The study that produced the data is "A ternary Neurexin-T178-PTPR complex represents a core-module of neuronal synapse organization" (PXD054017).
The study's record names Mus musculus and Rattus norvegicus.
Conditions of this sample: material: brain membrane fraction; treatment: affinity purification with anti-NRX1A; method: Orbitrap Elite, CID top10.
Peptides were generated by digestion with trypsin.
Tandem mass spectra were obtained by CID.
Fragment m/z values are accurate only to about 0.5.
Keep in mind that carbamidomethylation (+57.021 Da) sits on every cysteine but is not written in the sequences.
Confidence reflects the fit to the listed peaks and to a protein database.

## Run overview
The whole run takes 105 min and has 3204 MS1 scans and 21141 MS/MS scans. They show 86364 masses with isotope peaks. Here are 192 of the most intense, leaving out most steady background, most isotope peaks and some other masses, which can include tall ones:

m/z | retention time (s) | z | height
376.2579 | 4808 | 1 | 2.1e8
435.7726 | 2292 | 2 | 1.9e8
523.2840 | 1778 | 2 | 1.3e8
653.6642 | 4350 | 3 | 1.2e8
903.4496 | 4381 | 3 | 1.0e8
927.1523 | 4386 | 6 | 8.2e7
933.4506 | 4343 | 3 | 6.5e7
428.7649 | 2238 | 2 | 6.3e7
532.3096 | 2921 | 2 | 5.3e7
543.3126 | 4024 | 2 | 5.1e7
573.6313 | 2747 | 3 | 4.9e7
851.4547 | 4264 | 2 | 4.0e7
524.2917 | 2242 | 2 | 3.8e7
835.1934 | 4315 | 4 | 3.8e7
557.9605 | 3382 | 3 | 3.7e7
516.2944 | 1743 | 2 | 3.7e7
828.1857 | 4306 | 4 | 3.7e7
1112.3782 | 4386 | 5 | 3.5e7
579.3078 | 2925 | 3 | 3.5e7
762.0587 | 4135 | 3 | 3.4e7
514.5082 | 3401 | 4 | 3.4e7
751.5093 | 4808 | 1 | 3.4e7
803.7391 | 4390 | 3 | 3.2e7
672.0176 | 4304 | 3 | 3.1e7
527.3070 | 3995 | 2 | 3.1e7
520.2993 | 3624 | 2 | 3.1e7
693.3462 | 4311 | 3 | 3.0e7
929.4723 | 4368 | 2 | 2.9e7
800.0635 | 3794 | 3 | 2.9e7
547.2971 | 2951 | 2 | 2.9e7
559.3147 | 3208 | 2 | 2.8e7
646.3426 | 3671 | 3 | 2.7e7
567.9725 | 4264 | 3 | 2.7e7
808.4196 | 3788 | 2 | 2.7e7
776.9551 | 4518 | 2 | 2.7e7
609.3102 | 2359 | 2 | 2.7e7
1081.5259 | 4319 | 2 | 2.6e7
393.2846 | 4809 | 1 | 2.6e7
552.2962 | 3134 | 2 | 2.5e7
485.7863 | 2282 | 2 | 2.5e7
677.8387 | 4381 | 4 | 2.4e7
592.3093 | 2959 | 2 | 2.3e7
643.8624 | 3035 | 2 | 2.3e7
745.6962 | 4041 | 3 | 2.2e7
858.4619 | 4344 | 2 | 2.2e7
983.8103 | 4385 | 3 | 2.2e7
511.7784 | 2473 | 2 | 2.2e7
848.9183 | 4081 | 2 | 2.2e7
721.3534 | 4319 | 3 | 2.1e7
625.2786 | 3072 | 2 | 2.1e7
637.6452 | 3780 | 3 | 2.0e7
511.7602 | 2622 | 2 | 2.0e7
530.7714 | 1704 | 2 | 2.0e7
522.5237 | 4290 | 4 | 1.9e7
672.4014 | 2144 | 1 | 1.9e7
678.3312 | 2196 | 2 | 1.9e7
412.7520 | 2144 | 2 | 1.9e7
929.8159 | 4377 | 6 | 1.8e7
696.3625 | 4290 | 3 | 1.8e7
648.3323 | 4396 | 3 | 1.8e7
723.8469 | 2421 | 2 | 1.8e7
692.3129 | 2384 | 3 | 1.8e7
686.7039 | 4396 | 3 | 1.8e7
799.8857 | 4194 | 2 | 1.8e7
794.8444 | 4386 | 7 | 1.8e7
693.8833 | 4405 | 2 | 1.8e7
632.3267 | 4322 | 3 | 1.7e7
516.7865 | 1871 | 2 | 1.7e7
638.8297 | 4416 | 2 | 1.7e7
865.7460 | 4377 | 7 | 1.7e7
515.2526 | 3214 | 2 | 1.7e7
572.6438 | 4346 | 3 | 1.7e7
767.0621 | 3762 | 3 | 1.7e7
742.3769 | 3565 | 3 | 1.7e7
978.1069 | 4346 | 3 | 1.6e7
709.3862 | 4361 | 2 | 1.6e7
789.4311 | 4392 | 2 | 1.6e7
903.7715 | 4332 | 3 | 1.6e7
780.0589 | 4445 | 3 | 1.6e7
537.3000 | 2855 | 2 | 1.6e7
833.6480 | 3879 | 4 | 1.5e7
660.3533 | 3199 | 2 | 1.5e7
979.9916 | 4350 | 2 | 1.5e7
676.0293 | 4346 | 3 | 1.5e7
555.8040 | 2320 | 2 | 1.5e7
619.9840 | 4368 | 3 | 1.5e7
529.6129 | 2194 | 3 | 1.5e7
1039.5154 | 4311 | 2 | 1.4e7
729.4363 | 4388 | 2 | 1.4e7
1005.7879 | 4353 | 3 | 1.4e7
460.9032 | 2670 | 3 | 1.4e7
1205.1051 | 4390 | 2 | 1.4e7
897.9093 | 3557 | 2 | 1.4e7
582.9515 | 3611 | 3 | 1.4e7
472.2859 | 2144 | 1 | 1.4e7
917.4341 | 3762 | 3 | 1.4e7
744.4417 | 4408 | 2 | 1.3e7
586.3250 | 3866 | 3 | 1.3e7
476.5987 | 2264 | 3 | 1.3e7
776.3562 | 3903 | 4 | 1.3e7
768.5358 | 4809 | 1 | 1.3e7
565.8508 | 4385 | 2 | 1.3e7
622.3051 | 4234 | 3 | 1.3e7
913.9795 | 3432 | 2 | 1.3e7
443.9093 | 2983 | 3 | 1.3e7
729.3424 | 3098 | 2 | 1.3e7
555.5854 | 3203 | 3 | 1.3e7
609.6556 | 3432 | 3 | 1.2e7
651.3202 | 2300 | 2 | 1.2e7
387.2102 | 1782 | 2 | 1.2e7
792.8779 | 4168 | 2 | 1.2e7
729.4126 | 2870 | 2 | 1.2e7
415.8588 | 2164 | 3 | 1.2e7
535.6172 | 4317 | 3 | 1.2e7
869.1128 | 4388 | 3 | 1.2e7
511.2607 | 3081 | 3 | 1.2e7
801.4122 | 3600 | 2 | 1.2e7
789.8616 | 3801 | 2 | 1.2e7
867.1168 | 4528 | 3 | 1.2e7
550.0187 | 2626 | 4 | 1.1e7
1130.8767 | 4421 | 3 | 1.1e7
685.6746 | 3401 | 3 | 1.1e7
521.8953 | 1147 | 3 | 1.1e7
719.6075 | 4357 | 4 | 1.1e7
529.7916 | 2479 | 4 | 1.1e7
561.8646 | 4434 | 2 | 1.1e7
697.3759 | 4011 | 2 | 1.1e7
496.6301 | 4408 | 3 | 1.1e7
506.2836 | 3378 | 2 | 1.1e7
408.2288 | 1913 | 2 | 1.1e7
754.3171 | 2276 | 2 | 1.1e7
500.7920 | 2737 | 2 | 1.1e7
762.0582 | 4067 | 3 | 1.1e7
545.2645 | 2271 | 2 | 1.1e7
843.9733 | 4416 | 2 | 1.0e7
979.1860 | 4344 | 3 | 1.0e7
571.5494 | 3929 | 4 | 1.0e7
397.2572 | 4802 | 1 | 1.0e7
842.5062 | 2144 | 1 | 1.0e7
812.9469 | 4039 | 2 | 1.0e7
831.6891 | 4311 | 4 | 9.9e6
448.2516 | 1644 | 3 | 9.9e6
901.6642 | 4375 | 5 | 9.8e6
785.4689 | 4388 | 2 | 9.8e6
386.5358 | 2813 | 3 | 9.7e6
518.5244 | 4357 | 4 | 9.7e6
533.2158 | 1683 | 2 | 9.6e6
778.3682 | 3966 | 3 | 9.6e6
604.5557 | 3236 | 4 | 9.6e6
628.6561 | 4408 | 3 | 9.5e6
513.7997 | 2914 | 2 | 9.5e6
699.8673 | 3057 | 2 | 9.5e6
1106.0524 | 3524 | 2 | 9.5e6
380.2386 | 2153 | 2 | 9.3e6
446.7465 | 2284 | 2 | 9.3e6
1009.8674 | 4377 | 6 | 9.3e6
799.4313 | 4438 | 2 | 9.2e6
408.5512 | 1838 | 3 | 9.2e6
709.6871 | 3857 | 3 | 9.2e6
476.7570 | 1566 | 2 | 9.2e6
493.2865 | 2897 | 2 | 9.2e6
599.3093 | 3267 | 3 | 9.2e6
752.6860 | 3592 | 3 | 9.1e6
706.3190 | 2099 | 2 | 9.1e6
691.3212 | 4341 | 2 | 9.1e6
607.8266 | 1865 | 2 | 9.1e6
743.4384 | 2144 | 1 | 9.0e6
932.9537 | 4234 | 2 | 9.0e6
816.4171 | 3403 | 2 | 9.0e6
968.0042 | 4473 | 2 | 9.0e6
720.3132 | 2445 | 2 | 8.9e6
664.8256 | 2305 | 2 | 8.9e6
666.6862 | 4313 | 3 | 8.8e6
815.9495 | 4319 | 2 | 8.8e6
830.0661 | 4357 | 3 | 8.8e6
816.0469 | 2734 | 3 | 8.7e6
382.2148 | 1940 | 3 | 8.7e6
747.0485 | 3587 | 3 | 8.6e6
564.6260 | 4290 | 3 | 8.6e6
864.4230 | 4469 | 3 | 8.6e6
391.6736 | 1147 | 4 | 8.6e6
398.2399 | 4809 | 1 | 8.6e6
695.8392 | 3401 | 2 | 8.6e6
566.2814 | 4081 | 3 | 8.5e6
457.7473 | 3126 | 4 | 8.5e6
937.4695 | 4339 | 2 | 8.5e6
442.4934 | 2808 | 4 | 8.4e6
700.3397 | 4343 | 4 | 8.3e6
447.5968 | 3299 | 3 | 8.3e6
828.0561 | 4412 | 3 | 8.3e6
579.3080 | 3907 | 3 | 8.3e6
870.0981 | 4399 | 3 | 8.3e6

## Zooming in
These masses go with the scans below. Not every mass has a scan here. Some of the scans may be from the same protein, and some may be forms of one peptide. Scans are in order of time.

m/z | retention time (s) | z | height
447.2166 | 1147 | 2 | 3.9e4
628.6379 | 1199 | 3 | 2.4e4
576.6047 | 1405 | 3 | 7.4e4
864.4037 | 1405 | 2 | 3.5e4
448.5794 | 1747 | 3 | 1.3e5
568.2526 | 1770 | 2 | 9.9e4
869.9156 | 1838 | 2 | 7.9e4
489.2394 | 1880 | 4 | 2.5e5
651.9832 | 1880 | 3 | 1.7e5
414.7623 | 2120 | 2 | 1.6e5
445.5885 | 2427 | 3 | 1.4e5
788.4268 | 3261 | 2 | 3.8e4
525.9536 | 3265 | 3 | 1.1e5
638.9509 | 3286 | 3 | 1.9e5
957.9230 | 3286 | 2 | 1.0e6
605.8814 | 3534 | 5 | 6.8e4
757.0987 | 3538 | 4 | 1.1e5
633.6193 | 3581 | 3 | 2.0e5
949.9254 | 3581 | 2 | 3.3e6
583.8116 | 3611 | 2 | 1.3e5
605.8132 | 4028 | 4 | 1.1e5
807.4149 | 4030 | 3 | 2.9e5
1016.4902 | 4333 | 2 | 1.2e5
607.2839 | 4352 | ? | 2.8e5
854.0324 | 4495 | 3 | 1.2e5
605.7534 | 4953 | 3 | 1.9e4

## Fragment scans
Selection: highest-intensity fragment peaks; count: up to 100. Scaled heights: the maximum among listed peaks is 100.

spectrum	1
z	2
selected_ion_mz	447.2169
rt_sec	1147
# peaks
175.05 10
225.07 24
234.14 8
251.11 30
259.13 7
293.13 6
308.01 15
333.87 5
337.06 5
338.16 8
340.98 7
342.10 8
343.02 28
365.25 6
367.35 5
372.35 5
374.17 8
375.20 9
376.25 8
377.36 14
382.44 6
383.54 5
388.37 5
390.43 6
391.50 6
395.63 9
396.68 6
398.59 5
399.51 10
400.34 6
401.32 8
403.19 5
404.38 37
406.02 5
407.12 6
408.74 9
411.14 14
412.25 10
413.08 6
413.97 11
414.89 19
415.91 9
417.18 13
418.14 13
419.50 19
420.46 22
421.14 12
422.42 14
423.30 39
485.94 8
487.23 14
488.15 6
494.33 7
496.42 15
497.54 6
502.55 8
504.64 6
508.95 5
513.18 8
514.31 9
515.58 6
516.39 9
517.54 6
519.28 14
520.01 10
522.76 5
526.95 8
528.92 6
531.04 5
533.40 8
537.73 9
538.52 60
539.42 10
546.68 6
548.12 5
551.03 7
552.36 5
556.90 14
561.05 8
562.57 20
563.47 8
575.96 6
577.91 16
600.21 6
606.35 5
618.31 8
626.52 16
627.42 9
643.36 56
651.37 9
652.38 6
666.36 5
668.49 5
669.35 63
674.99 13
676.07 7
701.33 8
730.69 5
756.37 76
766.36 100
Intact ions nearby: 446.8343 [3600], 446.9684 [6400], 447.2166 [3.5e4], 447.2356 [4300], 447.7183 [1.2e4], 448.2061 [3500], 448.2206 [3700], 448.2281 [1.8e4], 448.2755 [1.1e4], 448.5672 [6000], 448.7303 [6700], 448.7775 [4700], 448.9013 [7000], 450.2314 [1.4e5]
Ion assignments:
* 756.37 = y(6)
* 669.35 = y(5)
* 538.52 = y(4)
* 225.07 = b(2)
* 519.28 = b(4)
* 175.05 = y(1)
* 539.42 = y(4) isotope
* 375.20 = y(3)
* 651.37 = y(5)-H2O
* 701.33 = b(6)-H2O
* 618.31 = b(5)
* 338.16 = b(3)-H2O
* 259.13 = y(2)-NH3
* 600.21 = b(5)-H2O
Match: HSMYVTR
Est. probability: 99%
Other possibilities: none close
Source protein: Cyclin-dependent kinase-like 5 (Cdkl5, Q3UTQ8)

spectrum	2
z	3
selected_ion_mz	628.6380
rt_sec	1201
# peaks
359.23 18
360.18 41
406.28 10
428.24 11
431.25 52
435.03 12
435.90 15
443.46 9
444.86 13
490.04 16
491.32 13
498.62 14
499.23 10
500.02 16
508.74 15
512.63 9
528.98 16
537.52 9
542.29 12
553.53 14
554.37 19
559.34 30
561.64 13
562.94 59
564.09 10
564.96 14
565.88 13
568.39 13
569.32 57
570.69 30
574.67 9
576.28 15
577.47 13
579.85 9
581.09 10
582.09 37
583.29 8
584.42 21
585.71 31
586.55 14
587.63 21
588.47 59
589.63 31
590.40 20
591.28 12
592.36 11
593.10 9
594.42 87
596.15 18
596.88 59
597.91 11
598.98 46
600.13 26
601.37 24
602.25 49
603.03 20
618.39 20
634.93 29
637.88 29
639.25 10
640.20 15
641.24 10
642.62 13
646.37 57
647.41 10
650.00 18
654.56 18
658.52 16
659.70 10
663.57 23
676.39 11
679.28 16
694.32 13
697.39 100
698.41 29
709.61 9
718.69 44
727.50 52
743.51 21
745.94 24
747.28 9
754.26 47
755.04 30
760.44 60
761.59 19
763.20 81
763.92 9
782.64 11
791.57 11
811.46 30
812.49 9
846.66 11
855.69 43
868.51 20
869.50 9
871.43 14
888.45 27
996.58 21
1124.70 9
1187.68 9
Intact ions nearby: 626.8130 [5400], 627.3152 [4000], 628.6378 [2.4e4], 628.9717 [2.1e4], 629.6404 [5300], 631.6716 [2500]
Ion assignments:
* 697.39 = b(6)
* 594.42 = y(12) 2+
* 763.20 = b(15) 2+ or y(15) 2+
* 760.44 = y(7)
* 562.94 = b(11) 2+
* 569.32 = b(5)
* 646.37 = y(6)
* 431.25 = y(4)
* 727.50 = b(14) 2+
* 855.69 = b(17) 2+
* 360.18 = y(3)
* 559.34 = y(5)
* 811.46 = b(8)
* 698.41 = b(6) isotope
* 888.45 = y(8)
* 663.57 = b(13) 2+
* 996.58 = b(10)
* 868.51 = b(9)
* 761.59 = y(7) isotope
* 359.23 = b(3)
* 658.52 = y(13) 2+
* 508.74 = y(9) 2+
* 871.43 = y(8)-NH3
* 542.29 = y(5)-NH3
* 435.03 = b(9) 2+
* 791.57 = b(16) 2+
* 406.28 = b(8) 2+
* 647.41 = y(6) isotope
* 812.49 = b(8) isotope
* 869.50 = b(9) isotope
* 537.52 = y(10) 2+
Match: RDSPLQGGGQQNSQAGQR
Est. probability: 99%
Other possibilities: none close
Source protein: Mitogen-activated protein kinase kinase kinase kinase 4 (Map4k4, P97820)

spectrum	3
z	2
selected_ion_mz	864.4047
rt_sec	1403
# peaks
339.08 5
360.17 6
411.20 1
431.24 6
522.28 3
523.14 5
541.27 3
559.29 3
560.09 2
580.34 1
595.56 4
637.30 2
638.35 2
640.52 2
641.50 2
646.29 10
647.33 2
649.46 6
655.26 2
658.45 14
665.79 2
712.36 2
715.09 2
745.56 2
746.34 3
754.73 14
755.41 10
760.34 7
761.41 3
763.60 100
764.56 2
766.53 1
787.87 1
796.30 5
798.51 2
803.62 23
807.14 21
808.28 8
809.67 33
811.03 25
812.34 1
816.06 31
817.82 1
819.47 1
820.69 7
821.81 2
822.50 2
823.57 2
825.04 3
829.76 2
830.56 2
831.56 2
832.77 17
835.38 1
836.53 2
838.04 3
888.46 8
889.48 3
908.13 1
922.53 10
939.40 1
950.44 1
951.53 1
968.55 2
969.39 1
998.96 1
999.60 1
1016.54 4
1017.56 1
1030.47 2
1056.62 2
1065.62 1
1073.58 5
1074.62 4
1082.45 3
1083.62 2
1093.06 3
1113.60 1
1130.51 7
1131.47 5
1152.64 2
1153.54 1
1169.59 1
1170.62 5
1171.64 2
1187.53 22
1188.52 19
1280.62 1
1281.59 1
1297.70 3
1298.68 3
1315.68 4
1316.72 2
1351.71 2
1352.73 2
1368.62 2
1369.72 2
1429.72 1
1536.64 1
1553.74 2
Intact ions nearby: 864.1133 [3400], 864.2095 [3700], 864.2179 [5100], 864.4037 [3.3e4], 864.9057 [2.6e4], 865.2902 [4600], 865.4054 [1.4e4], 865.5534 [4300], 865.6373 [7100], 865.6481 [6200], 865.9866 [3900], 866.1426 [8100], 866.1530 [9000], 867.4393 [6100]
Relative to scan 2, this peptide measures about 156.10 Da lighter. The peaks in common include scan 2's y(3), y(4), y(5), y(6), y(7), y(8) and y(13) 2+. Shifted by that mass: scan 2's b(9) to 712.36 (b(8) here).
Ion assignments:
* 763.60 = y(15) 2+
* 1187.53 = y(12)
* 807.14 = y(16) 2+
* 1188.52 = y(12) isotope
* 658.45 = y(13) 2+
* 646.29 = y(6)
* 888.46 = y(8)
* 1130.51 = y(11)
* 760.34 = y(7)
* 360.17 = y(3)
* 431.24 = y(4)
* 1073.58 = y(10)
* 1131.47 = y(11) isotope
* 523.14 = b(5)-H2O
* 1016.54 = y(9)
* 1074.62 = y(10) isotope
* 1315.68 = y(13)
* 889.48 = y(8) isotope
* 761.41 = y(7) isotope
* 559.29 = y(5)
* 1082.45 = b(11)
* 1351.71 = b(14)-NH3
* 1352.73 = b(14)-NH3 isotope
* 712.36 = b(8)
* 1083.62 = b(11) isotope
* 638.35 = b(7)-NH3
* 968.55 = b(10)
* 1316.72 = y(13) isotope
* 647.33 = y(6) isotope
* 1017.56 = y(9) isotope
* 969.39 = b(10) isotope
Match: DSPLQGGGQQNSQAGQR
Est. probability: 99%
Other possibilities: none close
Source protein: Mitogen-activated protein kinase kinase kinase kinase 4 (Map4k4, P97820)

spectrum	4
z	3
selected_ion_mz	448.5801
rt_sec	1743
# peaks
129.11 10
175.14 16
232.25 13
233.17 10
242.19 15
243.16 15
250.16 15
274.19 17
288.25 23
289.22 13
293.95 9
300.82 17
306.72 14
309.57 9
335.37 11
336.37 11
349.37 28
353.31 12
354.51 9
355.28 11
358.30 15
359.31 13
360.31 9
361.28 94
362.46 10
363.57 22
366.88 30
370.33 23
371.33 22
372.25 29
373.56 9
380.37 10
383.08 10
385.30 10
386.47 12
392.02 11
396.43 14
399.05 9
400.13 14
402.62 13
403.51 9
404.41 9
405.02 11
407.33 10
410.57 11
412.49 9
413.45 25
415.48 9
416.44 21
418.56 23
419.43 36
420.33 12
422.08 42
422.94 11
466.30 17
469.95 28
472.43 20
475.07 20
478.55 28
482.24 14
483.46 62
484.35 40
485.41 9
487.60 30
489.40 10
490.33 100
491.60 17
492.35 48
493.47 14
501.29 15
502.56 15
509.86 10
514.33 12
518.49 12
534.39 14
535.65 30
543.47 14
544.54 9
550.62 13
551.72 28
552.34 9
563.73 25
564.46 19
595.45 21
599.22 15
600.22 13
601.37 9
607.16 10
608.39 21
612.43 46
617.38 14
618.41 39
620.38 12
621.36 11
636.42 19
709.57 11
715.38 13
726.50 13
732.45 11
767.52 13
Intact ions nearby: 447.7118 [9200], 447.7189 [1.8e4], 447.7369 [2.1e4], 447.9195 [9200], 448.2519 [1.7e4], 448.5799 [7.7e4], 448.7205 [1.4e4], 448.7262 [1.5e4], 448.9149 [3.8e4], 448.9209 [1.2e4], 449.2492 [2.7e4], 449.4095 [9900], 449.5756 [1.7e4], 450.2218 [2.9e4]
Ion assignments:
* 490.33 = y(5)
* 612.43 = b(5)
* 366.88 = y(7) 2+
* 487.60 = y(9) 2+
* 608.39 = y(11) 2+
* 175.14 = y(1)
* 232.25 = y(2)
* 732.45 = y(7)
Match: QEILKLENSGGR
Est. probability: 98%
Other possibilities: none close
Source protein: Tectonic-like complex member MKS1 (Mks1, Q5SW45)

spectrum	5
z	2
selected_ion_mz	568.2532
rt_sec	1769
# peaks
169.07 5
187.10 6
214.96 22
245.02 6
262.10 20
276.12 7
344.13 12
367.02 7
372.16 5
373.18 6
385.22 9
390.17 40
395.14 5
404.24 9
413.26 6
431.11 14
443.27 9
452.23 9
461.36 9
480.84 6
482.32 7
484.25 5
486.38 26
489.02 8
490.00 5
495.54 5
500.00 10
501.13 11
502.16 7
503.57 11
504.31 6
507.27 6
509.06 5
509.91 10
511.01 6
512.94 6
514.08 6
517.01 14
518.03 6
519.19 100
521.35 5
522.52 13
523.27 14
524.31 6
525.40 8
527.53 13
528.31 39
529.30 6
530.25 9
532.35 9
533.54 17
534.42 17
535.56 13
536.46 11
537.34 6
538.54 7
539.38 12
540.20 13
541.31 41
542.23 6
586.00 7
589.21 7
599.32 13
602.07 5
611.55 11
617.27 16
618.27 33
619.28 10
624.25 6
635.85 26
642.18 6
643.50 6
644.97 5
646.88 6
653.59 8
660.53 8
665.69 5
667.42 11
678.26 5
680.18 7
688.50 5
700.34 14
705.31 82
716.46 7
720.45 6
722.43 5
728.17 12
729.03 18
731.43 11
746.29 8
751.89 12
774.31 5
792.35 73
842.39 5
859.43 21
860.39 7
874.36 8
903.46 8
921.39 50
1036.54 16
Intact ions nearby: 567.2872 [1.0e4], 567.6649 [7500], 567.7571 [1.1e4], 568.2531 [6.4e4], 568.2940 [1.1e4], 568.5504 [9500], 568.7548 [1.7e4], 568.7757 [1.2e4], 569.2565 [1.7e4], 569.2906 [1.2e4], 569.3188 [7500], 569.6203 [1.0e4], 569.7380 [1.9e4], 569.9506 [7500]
Ion assignments:
* 519.19 = y(4)
* 705.31 = y(5)
* 792.35 = y(6)
* 921.39 = y(7)
* 390.17 = y(3)
* 214.96 = b(2)
* 262.10 = y(2)
* 1036.54 = y(8)
* 617.27 = b(5)
* 431.11 = b(4)
* 344.13 = b(3)
* 728.17 = b(6)-H2O
* 461.36 = y(7) 2+
* 746.29 = b(6)
* 874.36 = b(7)
* 903.46 = y(7)-H2O
* 589.21 = a(5)
* 187.10 = a(2)
* 373.18 = y(3)-NH3
* 774.31 = y(6)-H2O
* 372.16 = y(3)-H2O
Match: VDESWEQSR
Est. probability: 99%
Other possibilities: none close
Source protein: RIMS-binding protein 2 (Rimbp2, Q80U40)

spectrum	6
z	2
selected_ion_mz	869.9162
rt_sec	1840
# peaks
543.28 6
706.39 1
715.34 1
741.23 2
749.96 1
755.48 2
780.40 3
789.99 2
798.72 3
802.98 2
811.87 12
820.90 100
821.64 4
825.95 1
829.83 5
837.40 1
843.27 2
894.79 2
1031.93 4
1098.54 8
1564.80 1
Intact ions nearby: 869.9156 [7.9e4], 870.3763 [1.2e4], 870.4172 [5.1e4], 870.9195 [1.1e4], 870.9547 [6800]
Ion assignments: no assignments
Match: none found

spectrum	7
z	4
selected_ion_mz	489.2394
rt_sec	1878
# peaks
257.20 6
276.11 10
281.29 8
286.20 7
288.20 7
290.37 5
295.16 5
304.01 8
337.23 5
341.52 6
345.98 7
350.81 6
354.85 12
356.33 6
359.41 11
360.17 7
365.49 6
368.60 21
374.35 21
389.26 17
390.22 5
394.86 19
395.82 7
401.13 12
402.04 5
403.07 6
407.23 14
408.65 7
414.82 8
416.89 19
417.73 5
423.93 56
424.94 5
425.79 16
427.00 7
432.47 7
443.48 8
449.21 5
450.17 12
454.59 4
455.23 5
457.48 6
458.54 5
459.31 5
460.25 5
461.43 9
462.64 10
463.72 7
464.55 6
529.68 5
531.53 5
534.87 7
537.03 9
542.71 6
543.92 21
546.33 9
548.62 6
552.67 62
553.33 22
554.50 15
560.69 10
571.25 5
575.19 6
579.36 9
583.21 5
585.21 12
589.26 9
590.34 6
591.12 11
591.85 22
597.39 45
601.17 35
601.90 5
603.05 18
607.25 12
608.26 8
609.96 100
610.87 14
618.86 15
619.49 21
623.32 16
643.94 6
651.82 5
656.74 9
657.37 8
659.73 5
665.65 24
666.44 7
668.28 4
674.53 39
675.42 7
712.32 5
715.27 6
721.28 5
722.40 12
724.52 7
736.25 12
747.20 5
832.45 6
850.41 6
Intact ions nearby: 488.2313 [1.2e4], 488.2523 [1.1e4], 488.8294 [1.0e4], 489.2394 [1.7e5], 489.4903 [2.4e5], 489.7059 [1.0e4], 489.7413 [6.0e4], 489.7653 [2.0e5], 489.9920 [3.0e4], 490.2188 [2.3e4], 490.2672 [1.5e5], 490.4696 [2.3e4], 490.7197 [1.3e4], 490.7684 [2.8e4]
Ion assignments:
* 609.96 = y(10) 2+
* 552.67 = y(9) 2+
* 423.93 = y(7) 2+
* 674.53 = y(11) 2+
* 368.60 = b(6) 2+
* 374.35 = y(6) 2+
* 389.26 = y(3)
* 425.79 = b(7) 2+
* 736.25 = b(6)
* 607.25 = b(5)
* 450.17 = a(4) or y(11) 3+
* 276.11 = b(2)
* 589.26 = b(5)-H2O
* 288.20 = y(2)
* 850.41 = b(7)
* 390.22 = y(3) isotope
Match: FKDSEENEEVKETTLR
Est. probability: 99%
Other possibilities: none close
Source protein: Cyclin-dependent kinase-like 5 (Cdkl5, Q3UTQ8)

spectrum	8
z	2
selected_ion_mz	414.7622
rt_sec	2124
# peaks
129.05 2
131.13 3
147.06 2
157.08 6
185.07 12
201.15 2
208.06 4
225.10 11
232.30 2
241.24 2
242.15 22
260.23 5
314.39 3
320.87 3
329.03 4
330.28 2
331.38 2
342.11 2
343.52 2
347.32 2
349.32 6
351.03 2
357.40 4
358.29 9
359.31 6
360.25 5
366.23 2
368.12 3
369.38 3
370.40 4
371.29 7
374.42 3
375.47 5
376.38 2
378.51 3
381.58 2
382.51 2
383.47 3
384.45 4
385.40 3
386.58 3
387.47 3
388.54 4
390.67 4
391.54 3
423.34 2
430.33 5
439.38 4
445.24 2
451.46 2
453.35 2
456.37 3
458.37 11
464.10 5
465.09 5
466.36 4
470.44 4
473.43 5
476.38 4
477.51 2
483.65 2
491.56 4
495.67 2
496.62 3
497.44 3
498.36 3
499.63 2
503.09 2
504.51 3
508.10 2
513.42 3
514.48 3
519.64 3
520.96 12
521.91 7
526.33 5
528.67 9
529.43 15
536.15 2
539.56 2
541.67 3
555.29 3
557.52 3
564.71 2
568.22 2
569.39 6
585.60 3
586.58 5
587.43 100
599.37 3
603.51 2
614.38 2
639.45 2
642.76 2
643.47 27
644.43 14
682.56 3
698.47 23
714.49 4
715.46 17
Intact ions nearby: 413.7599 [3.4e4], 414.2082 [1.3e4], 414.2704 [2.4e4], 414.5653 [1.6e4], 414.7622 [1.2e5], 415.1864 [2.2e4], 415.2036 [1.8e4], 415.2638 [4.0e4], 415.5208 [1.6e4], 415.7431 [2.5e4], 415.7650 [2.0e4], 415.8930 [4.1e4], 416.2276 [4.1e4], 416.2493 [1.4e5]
Ion assignments:
* 587.43 = y(5)
* 698.47 = y(6)-NH3
* 242.15 = b(2)
* 715.46 = y(6)
* 225.10 = b(2)-NH3
* 458.37 = y(4)
* 358.29 = y(6) 2+
* 371.29 = b(3)
* 359.31 = y(3)
* 260.23 = y(2)
* 147.06 = y(1)
Match: LQEVVLK
Est. probability: 99%
Other possibilities: none close
Source protein: Apoptosis-inducing factor 3 (Aifm3, Q3TY86)

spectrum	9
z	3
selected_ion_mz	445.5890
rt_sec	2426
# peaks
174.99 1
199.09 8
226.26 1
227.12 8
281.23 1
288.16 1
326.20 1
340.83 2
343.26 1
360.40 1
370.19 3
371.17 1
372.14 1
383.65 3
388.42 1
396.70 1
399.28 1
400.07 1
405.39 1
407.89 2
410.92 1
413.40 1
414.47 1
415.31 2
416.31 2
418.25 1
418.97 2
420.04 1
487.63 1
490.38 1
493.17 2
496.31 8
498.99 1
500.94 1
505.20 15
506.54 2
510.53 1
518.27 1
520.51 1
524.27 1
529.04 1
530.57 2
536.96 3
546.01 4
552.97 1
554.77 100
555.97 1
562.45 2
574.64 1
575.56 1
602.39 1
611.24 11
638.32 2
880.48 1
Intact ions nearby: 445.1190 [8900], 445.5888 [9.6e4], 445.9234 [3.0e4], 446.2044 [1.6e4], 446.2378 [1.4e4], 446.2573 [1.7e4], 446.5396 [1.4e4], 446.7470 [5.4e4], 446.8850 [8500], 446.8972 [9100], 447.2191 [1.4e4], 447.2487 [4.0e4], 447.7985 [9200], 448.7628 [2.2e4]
Ion assignments:
* 554.77 = y(10) 2+
* 505.20 = y(9) 2+
* 611.24 = y(11) 2+
* 199.09 = a(2)
* 496.31 = y(9)-H2O 2+
* 227.12 = b(2)
* 546.01 = y(10)-H2O 2+
* 370.19 = y(10) 3+
* 383.65 = y(7) 2+
Match: LLVENGANVHIR
Est. probability: 99%
Other possibilities: none close
Source protein: Transient receptor potential cation channel subfamily V member 2 (Trpv2, Q9WTR1)

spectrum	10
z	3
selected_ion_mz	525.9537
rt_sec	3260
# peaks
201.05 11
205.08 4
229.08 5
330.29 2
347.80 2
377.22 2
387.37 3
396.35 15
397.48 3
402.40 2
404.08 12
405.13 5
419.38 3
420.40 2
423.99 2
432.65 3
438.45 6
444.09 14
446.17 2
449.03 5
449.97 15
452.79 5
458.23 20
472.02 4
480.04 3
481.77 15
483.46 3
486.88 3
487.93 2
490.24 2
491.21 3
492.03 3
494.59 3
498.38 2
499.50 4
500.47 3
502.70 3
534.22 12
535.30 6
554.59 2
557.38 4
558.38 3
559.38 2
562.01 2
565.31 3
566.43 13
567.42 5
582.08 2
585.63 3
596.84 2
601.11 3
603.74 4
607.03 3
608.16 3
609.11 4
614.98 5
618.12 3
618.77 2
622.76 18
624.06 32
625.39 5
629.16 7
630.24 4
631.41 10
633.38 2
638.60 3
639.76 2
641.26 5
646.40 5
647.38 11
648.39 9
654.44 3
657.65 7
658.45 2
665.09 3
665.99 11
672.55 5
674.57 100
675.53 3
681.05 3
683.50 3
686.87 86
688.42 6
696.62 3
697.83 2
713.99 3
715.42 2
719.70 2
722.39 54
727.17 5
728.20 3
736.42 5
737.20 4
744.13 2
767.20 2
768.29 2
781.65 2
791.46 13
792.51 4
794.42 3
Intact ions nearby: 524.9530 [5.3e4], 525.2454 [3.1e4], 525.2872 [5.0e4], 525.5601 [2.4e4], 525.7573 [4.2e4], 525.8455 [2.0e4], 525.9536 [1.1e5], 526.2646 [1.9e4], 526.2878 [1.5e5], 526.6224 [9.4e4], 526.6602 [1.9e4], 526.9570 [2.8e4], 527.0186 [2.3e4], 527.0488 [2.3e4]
Ion assignments:
* 674.57 = y(12) 2+
* 624.06 = y(11) 2+
* 449.97 = y(12) 3+
* 396.35 = y(7) 2+
* 444.09 = b(4) or y(4)
* 791.46 = y(7)
* 201.05 = a(2)
* 229.08 = b(2)
* 792.51 = y(7) isotope
Match: DLTNNNIPHLLSPK
Est. probability: 99%
Other possibilities: none close
Source protein: Cyclin-dependent kinase-like 5 (Cdkl5, Q3UTQ8)

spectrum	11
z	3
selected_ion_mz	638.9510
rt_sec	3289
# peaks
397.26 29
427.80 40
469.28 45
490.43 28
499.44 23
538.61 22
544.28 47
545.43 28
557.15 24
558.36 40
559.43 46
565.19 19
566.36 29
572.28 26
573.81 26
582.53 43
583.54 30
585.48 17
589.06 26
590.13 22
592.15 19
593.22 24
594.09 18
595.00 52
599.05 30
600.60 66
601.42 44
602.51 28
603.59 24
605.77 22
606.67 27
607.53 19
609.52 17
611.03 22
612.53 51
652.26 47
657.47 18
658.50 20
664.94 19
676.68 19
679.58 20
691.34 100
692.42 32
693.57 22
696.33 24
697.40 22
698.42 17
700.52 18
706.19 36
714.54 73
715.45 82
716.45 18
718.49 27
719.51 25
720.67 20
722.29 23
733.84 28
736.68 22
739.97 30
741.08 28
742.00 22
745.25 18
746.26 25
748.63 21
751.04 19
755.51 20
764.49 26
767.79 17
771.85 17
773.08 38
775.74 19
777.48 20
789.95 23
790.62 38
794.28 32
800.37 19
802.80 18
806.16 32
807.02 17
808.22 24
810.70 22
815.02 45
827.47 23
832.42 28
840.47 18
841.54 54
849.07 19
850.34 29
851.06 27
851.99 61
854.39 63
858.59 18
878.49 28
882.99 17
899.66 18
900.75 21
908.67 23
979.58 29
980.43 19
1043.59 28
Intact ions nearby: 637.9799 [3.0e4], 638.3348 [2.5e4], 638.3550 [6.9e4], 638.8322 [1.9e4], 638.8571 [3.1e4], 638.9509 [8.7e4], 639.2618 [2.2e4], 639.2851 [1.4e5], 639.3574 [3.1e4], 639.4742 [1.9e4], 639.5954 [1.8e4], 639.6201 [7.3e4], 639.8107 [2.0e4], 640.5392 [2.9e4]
Ion assignments:
* 691.34 = y(5)
* 854.39 = y(6)
* 841.54 = b(15) 2+
* 544.28 = y(4)
* 815.02 = y(14) 2+
* 469.28 = b(5)-H2O
* 692.42 = y(5) isotope
* 397.26 = y(3)
* 764.49 = y(13) 2+
* 658.50 = y(11) 2+
Match: NTATVLDSDGSYFM[Oxidation]YSK
Est. probability: 99%
Other possibilities: none close
Source protein: Ig-like domain-containing protein (Q9D8L4)

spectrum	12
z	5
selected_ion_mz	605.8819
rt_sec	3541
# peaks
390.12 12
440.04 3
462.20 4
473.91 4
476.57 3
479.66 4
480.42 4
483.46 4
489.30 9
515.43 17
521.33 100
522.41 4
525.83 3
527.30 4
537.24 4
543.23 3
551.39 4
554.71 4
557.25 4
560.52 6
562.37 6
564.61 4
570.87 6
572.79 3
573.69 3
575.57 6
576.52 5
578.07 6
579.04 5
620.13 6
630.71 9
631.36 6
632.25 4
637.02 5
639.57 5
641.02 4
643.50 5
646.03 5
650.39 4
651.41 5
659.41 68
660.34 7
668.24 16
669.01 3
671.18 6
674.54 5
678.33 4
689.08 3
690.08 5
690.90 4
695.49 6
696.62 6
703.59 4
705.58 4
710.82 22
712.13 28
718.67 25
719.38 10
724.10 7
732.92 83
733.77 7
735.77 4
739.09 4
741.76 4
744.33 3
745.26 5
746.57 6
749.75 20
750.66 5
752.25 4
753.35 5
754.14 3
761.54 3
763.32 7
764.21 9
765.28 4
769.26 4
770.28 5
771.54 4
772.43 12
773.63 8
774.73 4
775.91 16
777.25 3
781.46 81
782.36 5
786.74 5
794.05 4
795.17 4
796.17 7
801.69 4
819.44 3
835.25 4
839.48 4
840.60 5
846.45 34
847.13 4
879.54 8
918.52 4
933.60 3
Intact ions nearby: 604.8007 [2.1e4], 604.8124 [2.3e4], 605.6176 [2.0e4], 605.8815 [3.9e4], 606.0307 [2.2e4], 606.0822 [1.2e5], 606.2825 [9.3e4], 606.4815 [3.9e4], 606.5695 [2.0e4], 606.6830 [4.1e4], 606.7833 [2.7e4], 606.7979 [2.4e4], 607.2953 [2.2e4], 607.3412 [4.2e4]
Ion assignments:
* 521.33 = y(13) 3+ or b(14) 3+
* 732.92 = b(13) 2+
* 781.46 = y(13) 2+ or b(14) 2+
* 659.41 = b(12) 2+
* 775.91 = b(20) 3+
* 668.24 = y(11) 2+
* 772.43 = b(14)-H2O 2+ or y(13)-H2O 2+
* 390.12 = y(3)
* 489.30 = y(4)
* 630.71 = b(11) 2+
* 879.54 = b(23) 3+
Match: GVMEHLEHQAQGFPEEFRDSPDVTNR
Est. probability: 95%
Other possibilities: none close
Source protein: Spectrin beta chain, erythrocytic (Sptb, P15508)

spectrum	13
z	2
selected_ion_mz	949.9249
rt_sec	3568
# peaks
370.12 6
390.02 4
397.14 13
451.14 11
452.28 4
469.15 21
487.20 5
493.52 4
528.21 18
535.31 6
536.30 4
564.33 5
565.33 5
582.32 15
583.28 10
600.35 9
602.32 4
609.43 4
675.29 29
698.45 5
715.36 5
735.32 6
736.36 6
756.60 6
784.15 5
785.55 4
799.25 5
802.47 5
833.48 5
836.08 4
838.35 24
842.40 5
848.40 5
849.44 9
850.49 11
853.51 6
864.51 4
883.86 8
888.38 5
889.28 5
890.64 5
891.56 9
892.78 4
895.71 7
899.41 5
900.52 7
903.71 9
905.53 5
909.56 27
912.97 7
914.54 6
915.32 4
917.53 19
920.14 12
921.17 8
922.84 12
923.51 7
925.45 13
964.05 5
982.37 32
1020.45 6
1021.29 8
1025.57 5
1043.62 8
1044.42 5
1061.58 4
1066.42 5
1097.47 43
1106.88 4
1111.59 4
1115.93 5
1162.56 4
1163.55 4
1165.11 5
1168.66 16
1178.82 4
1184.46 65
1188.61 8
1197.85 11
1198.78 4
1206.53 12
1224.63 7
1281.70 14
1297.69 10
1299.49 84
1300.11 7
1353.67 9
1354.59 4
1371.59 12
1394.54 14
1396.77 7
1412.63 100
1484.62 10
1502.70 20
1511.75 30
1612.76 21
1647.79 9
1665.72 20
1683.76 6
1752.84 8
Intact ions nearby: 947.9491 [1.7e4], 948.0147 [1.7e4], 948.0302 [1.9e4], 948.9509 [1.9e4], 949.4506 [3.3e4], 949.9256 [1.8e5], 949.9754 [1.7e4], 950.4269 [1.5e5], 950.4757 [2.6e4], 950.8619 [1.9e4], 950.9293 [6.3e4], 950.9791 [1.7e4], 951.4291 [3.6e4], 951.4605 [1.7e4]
Relative to scan 11, the neutral mass is about 16.00 Da lighter. Recurring here: that scan's y(3). Shifted by that mass: that scan's y(4) to 528.21, y(5) to 675.29, y(6) to 838.35.
Ion assignments:
* 1412.63 = y(12)
* 1299.49 = y(11)
* 1184.46 = y(10)
* 1097.47 = y(9)
* 982.37 = y(8)
* 1511.75 = y(13)
* 675.29 = y(5)
* 838.35 = y(6)
* 1612.76 = y(14)
* 469.15 = b(5)-H2O
* 1665.72 = b(15)
* 1502.70 = b(14)
* 917.53 = b(9)
* 528.21 = y(4)
* 582.32 = b(6)-H2O
* 1394.54 = y(12)-H2O
* 397.14 = y(3)
* 925.45 = y(7)
* 1371.59 = b(13)
* 1206.53 = b(12)-H2O
* 1484.62 = b(14)-H2O
* 600.35 = b(6)
* 1647.79 = b(15)-H2O
* 1353.67 = b(13)-H2O
* 883.86 = y(16)-H2O 2+
* 1752.84 = b(16)
* 1224.63 = b(12)
* 1683.76 = y(15)
* 370.12 = b(4)-H2O
* 899.41 = b(9)-H2O
* 487.20 = b(5)
* 802.47 = b(8)
* 842.40 = y(15) 2+
* 715.36 = b(7)
* 1061.58 = b(11)
Match: NTATVLDSDGSYFMYSK
Est. probability: 99%
Other possibilities: none close
Source protein: Ig-like domain-containing protein (Q9D8L4)

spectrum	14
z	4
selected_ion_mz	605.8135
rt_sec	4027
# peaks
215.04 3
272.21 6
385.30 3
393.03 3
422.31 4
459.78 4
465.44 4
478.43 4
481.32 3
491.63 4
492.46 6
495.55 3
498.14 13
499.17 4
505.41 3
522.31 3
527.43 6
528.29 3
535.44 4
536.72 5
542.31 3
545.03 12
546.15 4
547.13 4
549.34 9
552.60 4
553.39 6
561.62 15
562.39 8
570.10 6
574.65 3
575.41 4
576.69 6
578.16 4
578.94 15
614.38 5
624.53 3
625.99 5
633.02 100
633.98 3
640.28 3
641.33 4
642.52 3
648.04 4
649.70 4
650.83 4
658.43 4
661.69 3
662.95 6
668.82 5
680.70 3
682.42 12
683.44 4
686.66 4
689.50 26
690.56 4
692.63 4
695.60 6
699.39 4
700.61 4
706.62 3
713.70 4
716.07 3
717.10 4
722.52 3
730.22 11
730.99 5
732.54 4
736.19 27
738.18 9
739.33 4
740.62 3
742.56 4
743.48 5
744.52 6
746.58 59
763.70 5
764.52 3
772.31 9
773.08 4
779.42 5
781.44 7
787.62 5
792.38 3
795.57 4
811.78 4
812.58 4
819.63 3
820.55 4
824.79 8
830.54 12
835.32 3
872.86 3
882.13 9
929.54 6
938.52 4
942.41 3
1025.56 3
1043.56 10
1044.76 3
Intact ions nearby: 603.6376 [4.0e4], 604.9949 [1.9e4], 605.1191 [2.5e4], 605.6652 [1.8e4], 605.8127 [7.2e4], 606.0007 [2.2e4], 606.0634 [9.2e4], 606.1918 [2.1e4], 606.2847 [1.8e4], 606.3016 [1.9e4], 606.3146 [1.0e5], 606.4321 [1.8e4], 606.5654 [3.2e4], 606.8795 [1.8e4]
Ion assignments:
* 633.02 = y(12) 2+
* 746.58 = y(14) 2+
* 736.19 = y(21) 3+
* 689.50 = y(13) 2+
* 578.94 = b(11) 2+
* 498.14 = y(14) 3+
* 682.42 = y(6)
* 830.54 = b(8)
* 730.22 = y(21)-H2O 3+
* 1043.56 = b(10)
* 882.13 = y(17) 2+
* 781.44 = y(7)
* 553.39 = y(5)
* 272.21 = y(2)
* 658.43 = b(6)
* 683.44 = y(6) isotope
Match: TLMAQIDGVNLAANNLVESGHPR
Est. probability: 99%
Other possibilities: none close
Source protein: Spectrin beta chain, erythrocytic (Sptb, P15508)

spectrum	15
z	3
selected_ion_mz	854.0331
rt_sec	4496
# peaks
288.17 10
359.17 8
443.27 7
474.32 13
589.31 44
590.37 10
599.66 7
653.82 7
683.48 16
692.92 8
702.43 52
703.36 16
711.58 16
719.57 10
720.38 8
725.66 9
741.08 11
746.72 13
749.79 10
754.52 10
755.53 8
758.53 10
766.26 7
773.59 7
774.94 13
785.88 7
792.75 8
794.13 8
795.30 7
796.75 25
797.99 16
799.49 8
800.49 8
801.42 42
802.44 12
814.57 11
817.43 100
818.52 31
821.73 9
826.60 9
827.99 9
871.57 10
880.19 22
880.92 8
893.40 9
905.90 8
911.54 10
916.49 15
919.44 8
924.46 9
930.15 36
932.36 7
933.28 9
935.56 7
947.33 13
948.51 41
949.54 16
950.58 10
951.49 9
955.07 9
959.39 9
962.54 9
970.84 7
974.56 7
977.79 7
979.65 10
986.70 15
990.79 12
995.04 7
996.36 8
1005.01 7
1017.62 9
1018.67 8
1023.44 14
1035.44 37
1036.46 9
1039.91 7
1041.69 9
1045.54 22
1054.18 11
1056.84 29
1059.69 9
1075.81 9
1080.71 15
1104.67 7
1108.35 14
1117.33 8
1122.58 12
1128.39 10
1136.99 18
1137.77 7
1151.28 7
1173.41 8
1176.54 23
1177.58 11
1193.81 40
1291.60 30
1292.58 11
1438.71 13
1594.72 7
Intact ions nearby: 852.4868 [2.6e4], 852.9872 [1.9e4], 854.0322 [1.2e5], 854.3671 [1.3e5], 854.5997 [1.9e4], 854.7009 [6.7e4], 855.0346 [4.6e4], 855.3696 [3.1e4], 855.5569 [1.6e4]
Ion assignments:
* 817.43 = y(7)
* 702.43 = y(6)
* 589.31 = y(5)
* 801.42 = b(7)
* 948.51 = y(8)
* 1193.81 = b(21) 2+
* 1035.44 = y(9)
* 930.15 = y(16) 2+ or b(16) 2+
* 818.52 = y(7) isotope
* 1291.60 = b(11)
* 1176.54 = b(10)
* 1045.54 = b(9)
* 1136.99 = b(20) 2+
* 949.54 = y(8) isotope
* 703.36 = y(6) isotope
* 916.49 = b(8)
* 986.70 = b(17) 2+
* 1438.71 = b(12)
* 474.32 = y(4)
* 1122.58 = y(10)
* 802.44 = b(7) isotope
* 1177.58 = b(10) isotope
* 1292.58 = b(11) isotope
* 758.53 = y(13) 2+
* 754.52 = b(13)-H2O 2+
* 871.57 = y(15)-H2O 2+
* 590.37 = y(5) isotope
* 288.17 = y(2)
* 979.65 = y(17) 2+
* 1059.69 = y(18) 2+
* 1036.46 = y(9) isotope
* 1173.41 = y(20) 2+
* 1117.33 = y(19) 2+
* 799.49 = y(7)-H2O
* 692.92 = y(12) 2+
* 359.17 = y(3)
* 1104.67 = y(10)-H2O
* 443.27 = b(4)
* 1594.72 = b(14)-H2O
Match: DVLDCVVDEMDFSSMDLDDALR
Est. probability: 99%
Other possibilities: none close
Source protein: IQ motif and SEC7 domain-containing protein 2 (Iqsec2, Q5DU25)

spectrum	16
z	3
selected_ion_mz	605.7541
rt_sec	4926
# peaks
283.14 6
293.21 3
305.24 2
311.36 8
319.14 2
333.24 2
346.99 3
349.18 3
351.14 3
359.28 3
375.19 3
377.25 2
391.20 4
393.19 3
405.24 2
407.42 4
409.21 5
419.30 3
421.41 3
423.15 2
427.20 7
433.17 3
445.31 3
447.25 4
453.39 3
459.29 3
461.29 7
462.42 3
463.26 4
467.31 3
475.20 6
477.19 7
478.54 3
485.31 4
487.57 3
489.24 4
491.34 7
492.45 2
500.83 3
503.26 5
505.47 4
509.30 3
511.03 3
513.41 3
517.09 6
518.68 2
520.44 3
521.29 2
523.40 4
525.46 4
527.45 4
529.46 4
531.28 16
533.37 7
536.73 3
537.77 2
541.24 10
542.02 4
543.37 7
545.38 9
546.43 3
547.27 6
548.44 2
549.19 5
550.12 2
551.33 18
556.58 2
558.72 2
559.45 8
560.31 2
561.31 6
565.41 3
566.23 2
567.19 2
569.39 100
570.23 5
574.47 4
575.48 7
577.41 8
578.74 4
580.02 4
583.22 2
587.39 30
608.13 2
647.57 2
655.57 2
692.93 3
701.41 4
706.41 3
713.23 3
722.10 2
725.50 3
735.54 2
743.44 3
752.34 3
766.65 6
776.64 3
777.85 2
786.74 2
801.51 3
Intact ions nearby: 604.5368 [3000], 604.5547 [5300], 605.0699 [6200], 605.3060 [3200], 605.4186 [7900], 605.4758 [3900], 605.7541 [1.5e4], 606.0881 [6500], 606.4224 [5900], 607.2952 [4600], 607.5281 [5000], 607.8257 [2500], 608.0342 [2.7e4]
Ion assignments: no assignments
Match: no confident match

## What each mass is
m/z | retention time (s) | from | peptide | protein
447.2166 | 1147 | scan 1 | HSMYVTR | Cdkl5
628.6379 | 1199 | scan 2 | RDSPLQGGGQQNSQAGQR | Map4k4
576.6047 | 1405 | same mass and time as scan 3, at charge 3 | DSPLQGGGQQNSQAGQR | Map4k4
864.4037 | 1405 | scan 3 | DSPLQGGGQQNSQAGQR | Map4k4
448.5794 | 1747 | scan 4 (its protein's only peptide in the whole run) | QEILKLENSGGR | Mks1 (rests on one peptide)
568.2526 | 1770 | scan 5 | VDESWEQSR | Rimbp2
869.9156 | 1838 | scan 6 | unlabelled | -
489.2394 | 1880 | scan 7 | FKDSEENEEVKETTLR | Cdkl5
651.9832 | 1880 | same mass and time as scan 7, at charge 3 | FKDSEENEEVKETTLR | Cdkl5
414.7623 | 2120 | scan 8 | LQEVVLK | Aifm3
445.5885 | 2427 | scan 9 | LLVENGANVHIR | Trpv2
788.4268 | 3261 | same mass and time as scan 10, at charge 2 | DLTNNNIPHLLSPK | Cdkl5
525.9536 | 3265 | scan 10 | DLTNNNIPHLLSPK | Cdkl5
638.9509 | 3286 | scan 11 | NTATVLDSDGSYFM[Oxidation]YSK | Ig-like domain-containing protein (Q9D8L4)
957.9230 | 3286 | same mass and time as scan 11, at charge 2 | NTATVLDSDGSYFM[Oxidation]YSK | Ig-like domain-containing protein (Q9D8L4)
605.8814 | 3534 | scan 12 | GVMEHLEHQAQGFPEEFRDSPDVTNR | Sptb
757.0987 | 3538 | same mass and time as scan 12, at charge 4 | GVMEHLEHQAQGFPEEFRDSPDVTNR | Sptb
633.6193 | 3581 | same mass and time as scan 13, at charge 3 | NTATVLDSDGSYFMYSK | Ig-like domain-containing protein (Q9D8L4)
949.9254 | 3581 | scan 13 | NTATVLDSDGSYFMYSK | Ig-like domain-containing protein (Q9D8L4)
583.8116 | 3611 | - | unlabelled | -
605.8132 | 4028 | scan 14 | TLMAQIDGVNLAANNLVESGHPR | Sptb
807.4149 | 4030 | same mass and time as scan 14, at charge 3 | TLMAQIDGVNLAANNLVESGHPR | Sptb
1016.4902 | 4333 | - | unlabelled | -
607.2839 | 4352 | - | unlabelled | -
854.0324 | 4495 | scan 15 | DVLDCVVDEMDFSSMDLDDALR | Iqsec2
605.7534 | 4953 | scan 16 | unlabelled | -

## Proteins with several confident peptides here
- Scans 1, 7 and 10: 3 peptides of Cyclin-dependent kinase-like 5 (Cdkl5, Q3UTQ8). These scans cover residues 44-59, 396-409 and 611-617 of its 938 residues.
- Scans 2 and 3: 2 peptides of Mitogen-activated protein kinase kinase kinase kinase 4 (Map4k4, P97820). These scans cover residues 627-644 of its 1233 residues.
- Scans 12 and 14: 2 peptides of Spectrin beta chain, erythrocytic (Sptb, P15508). These scans cover residues 789-814 and 891-913 of its 2128 residues.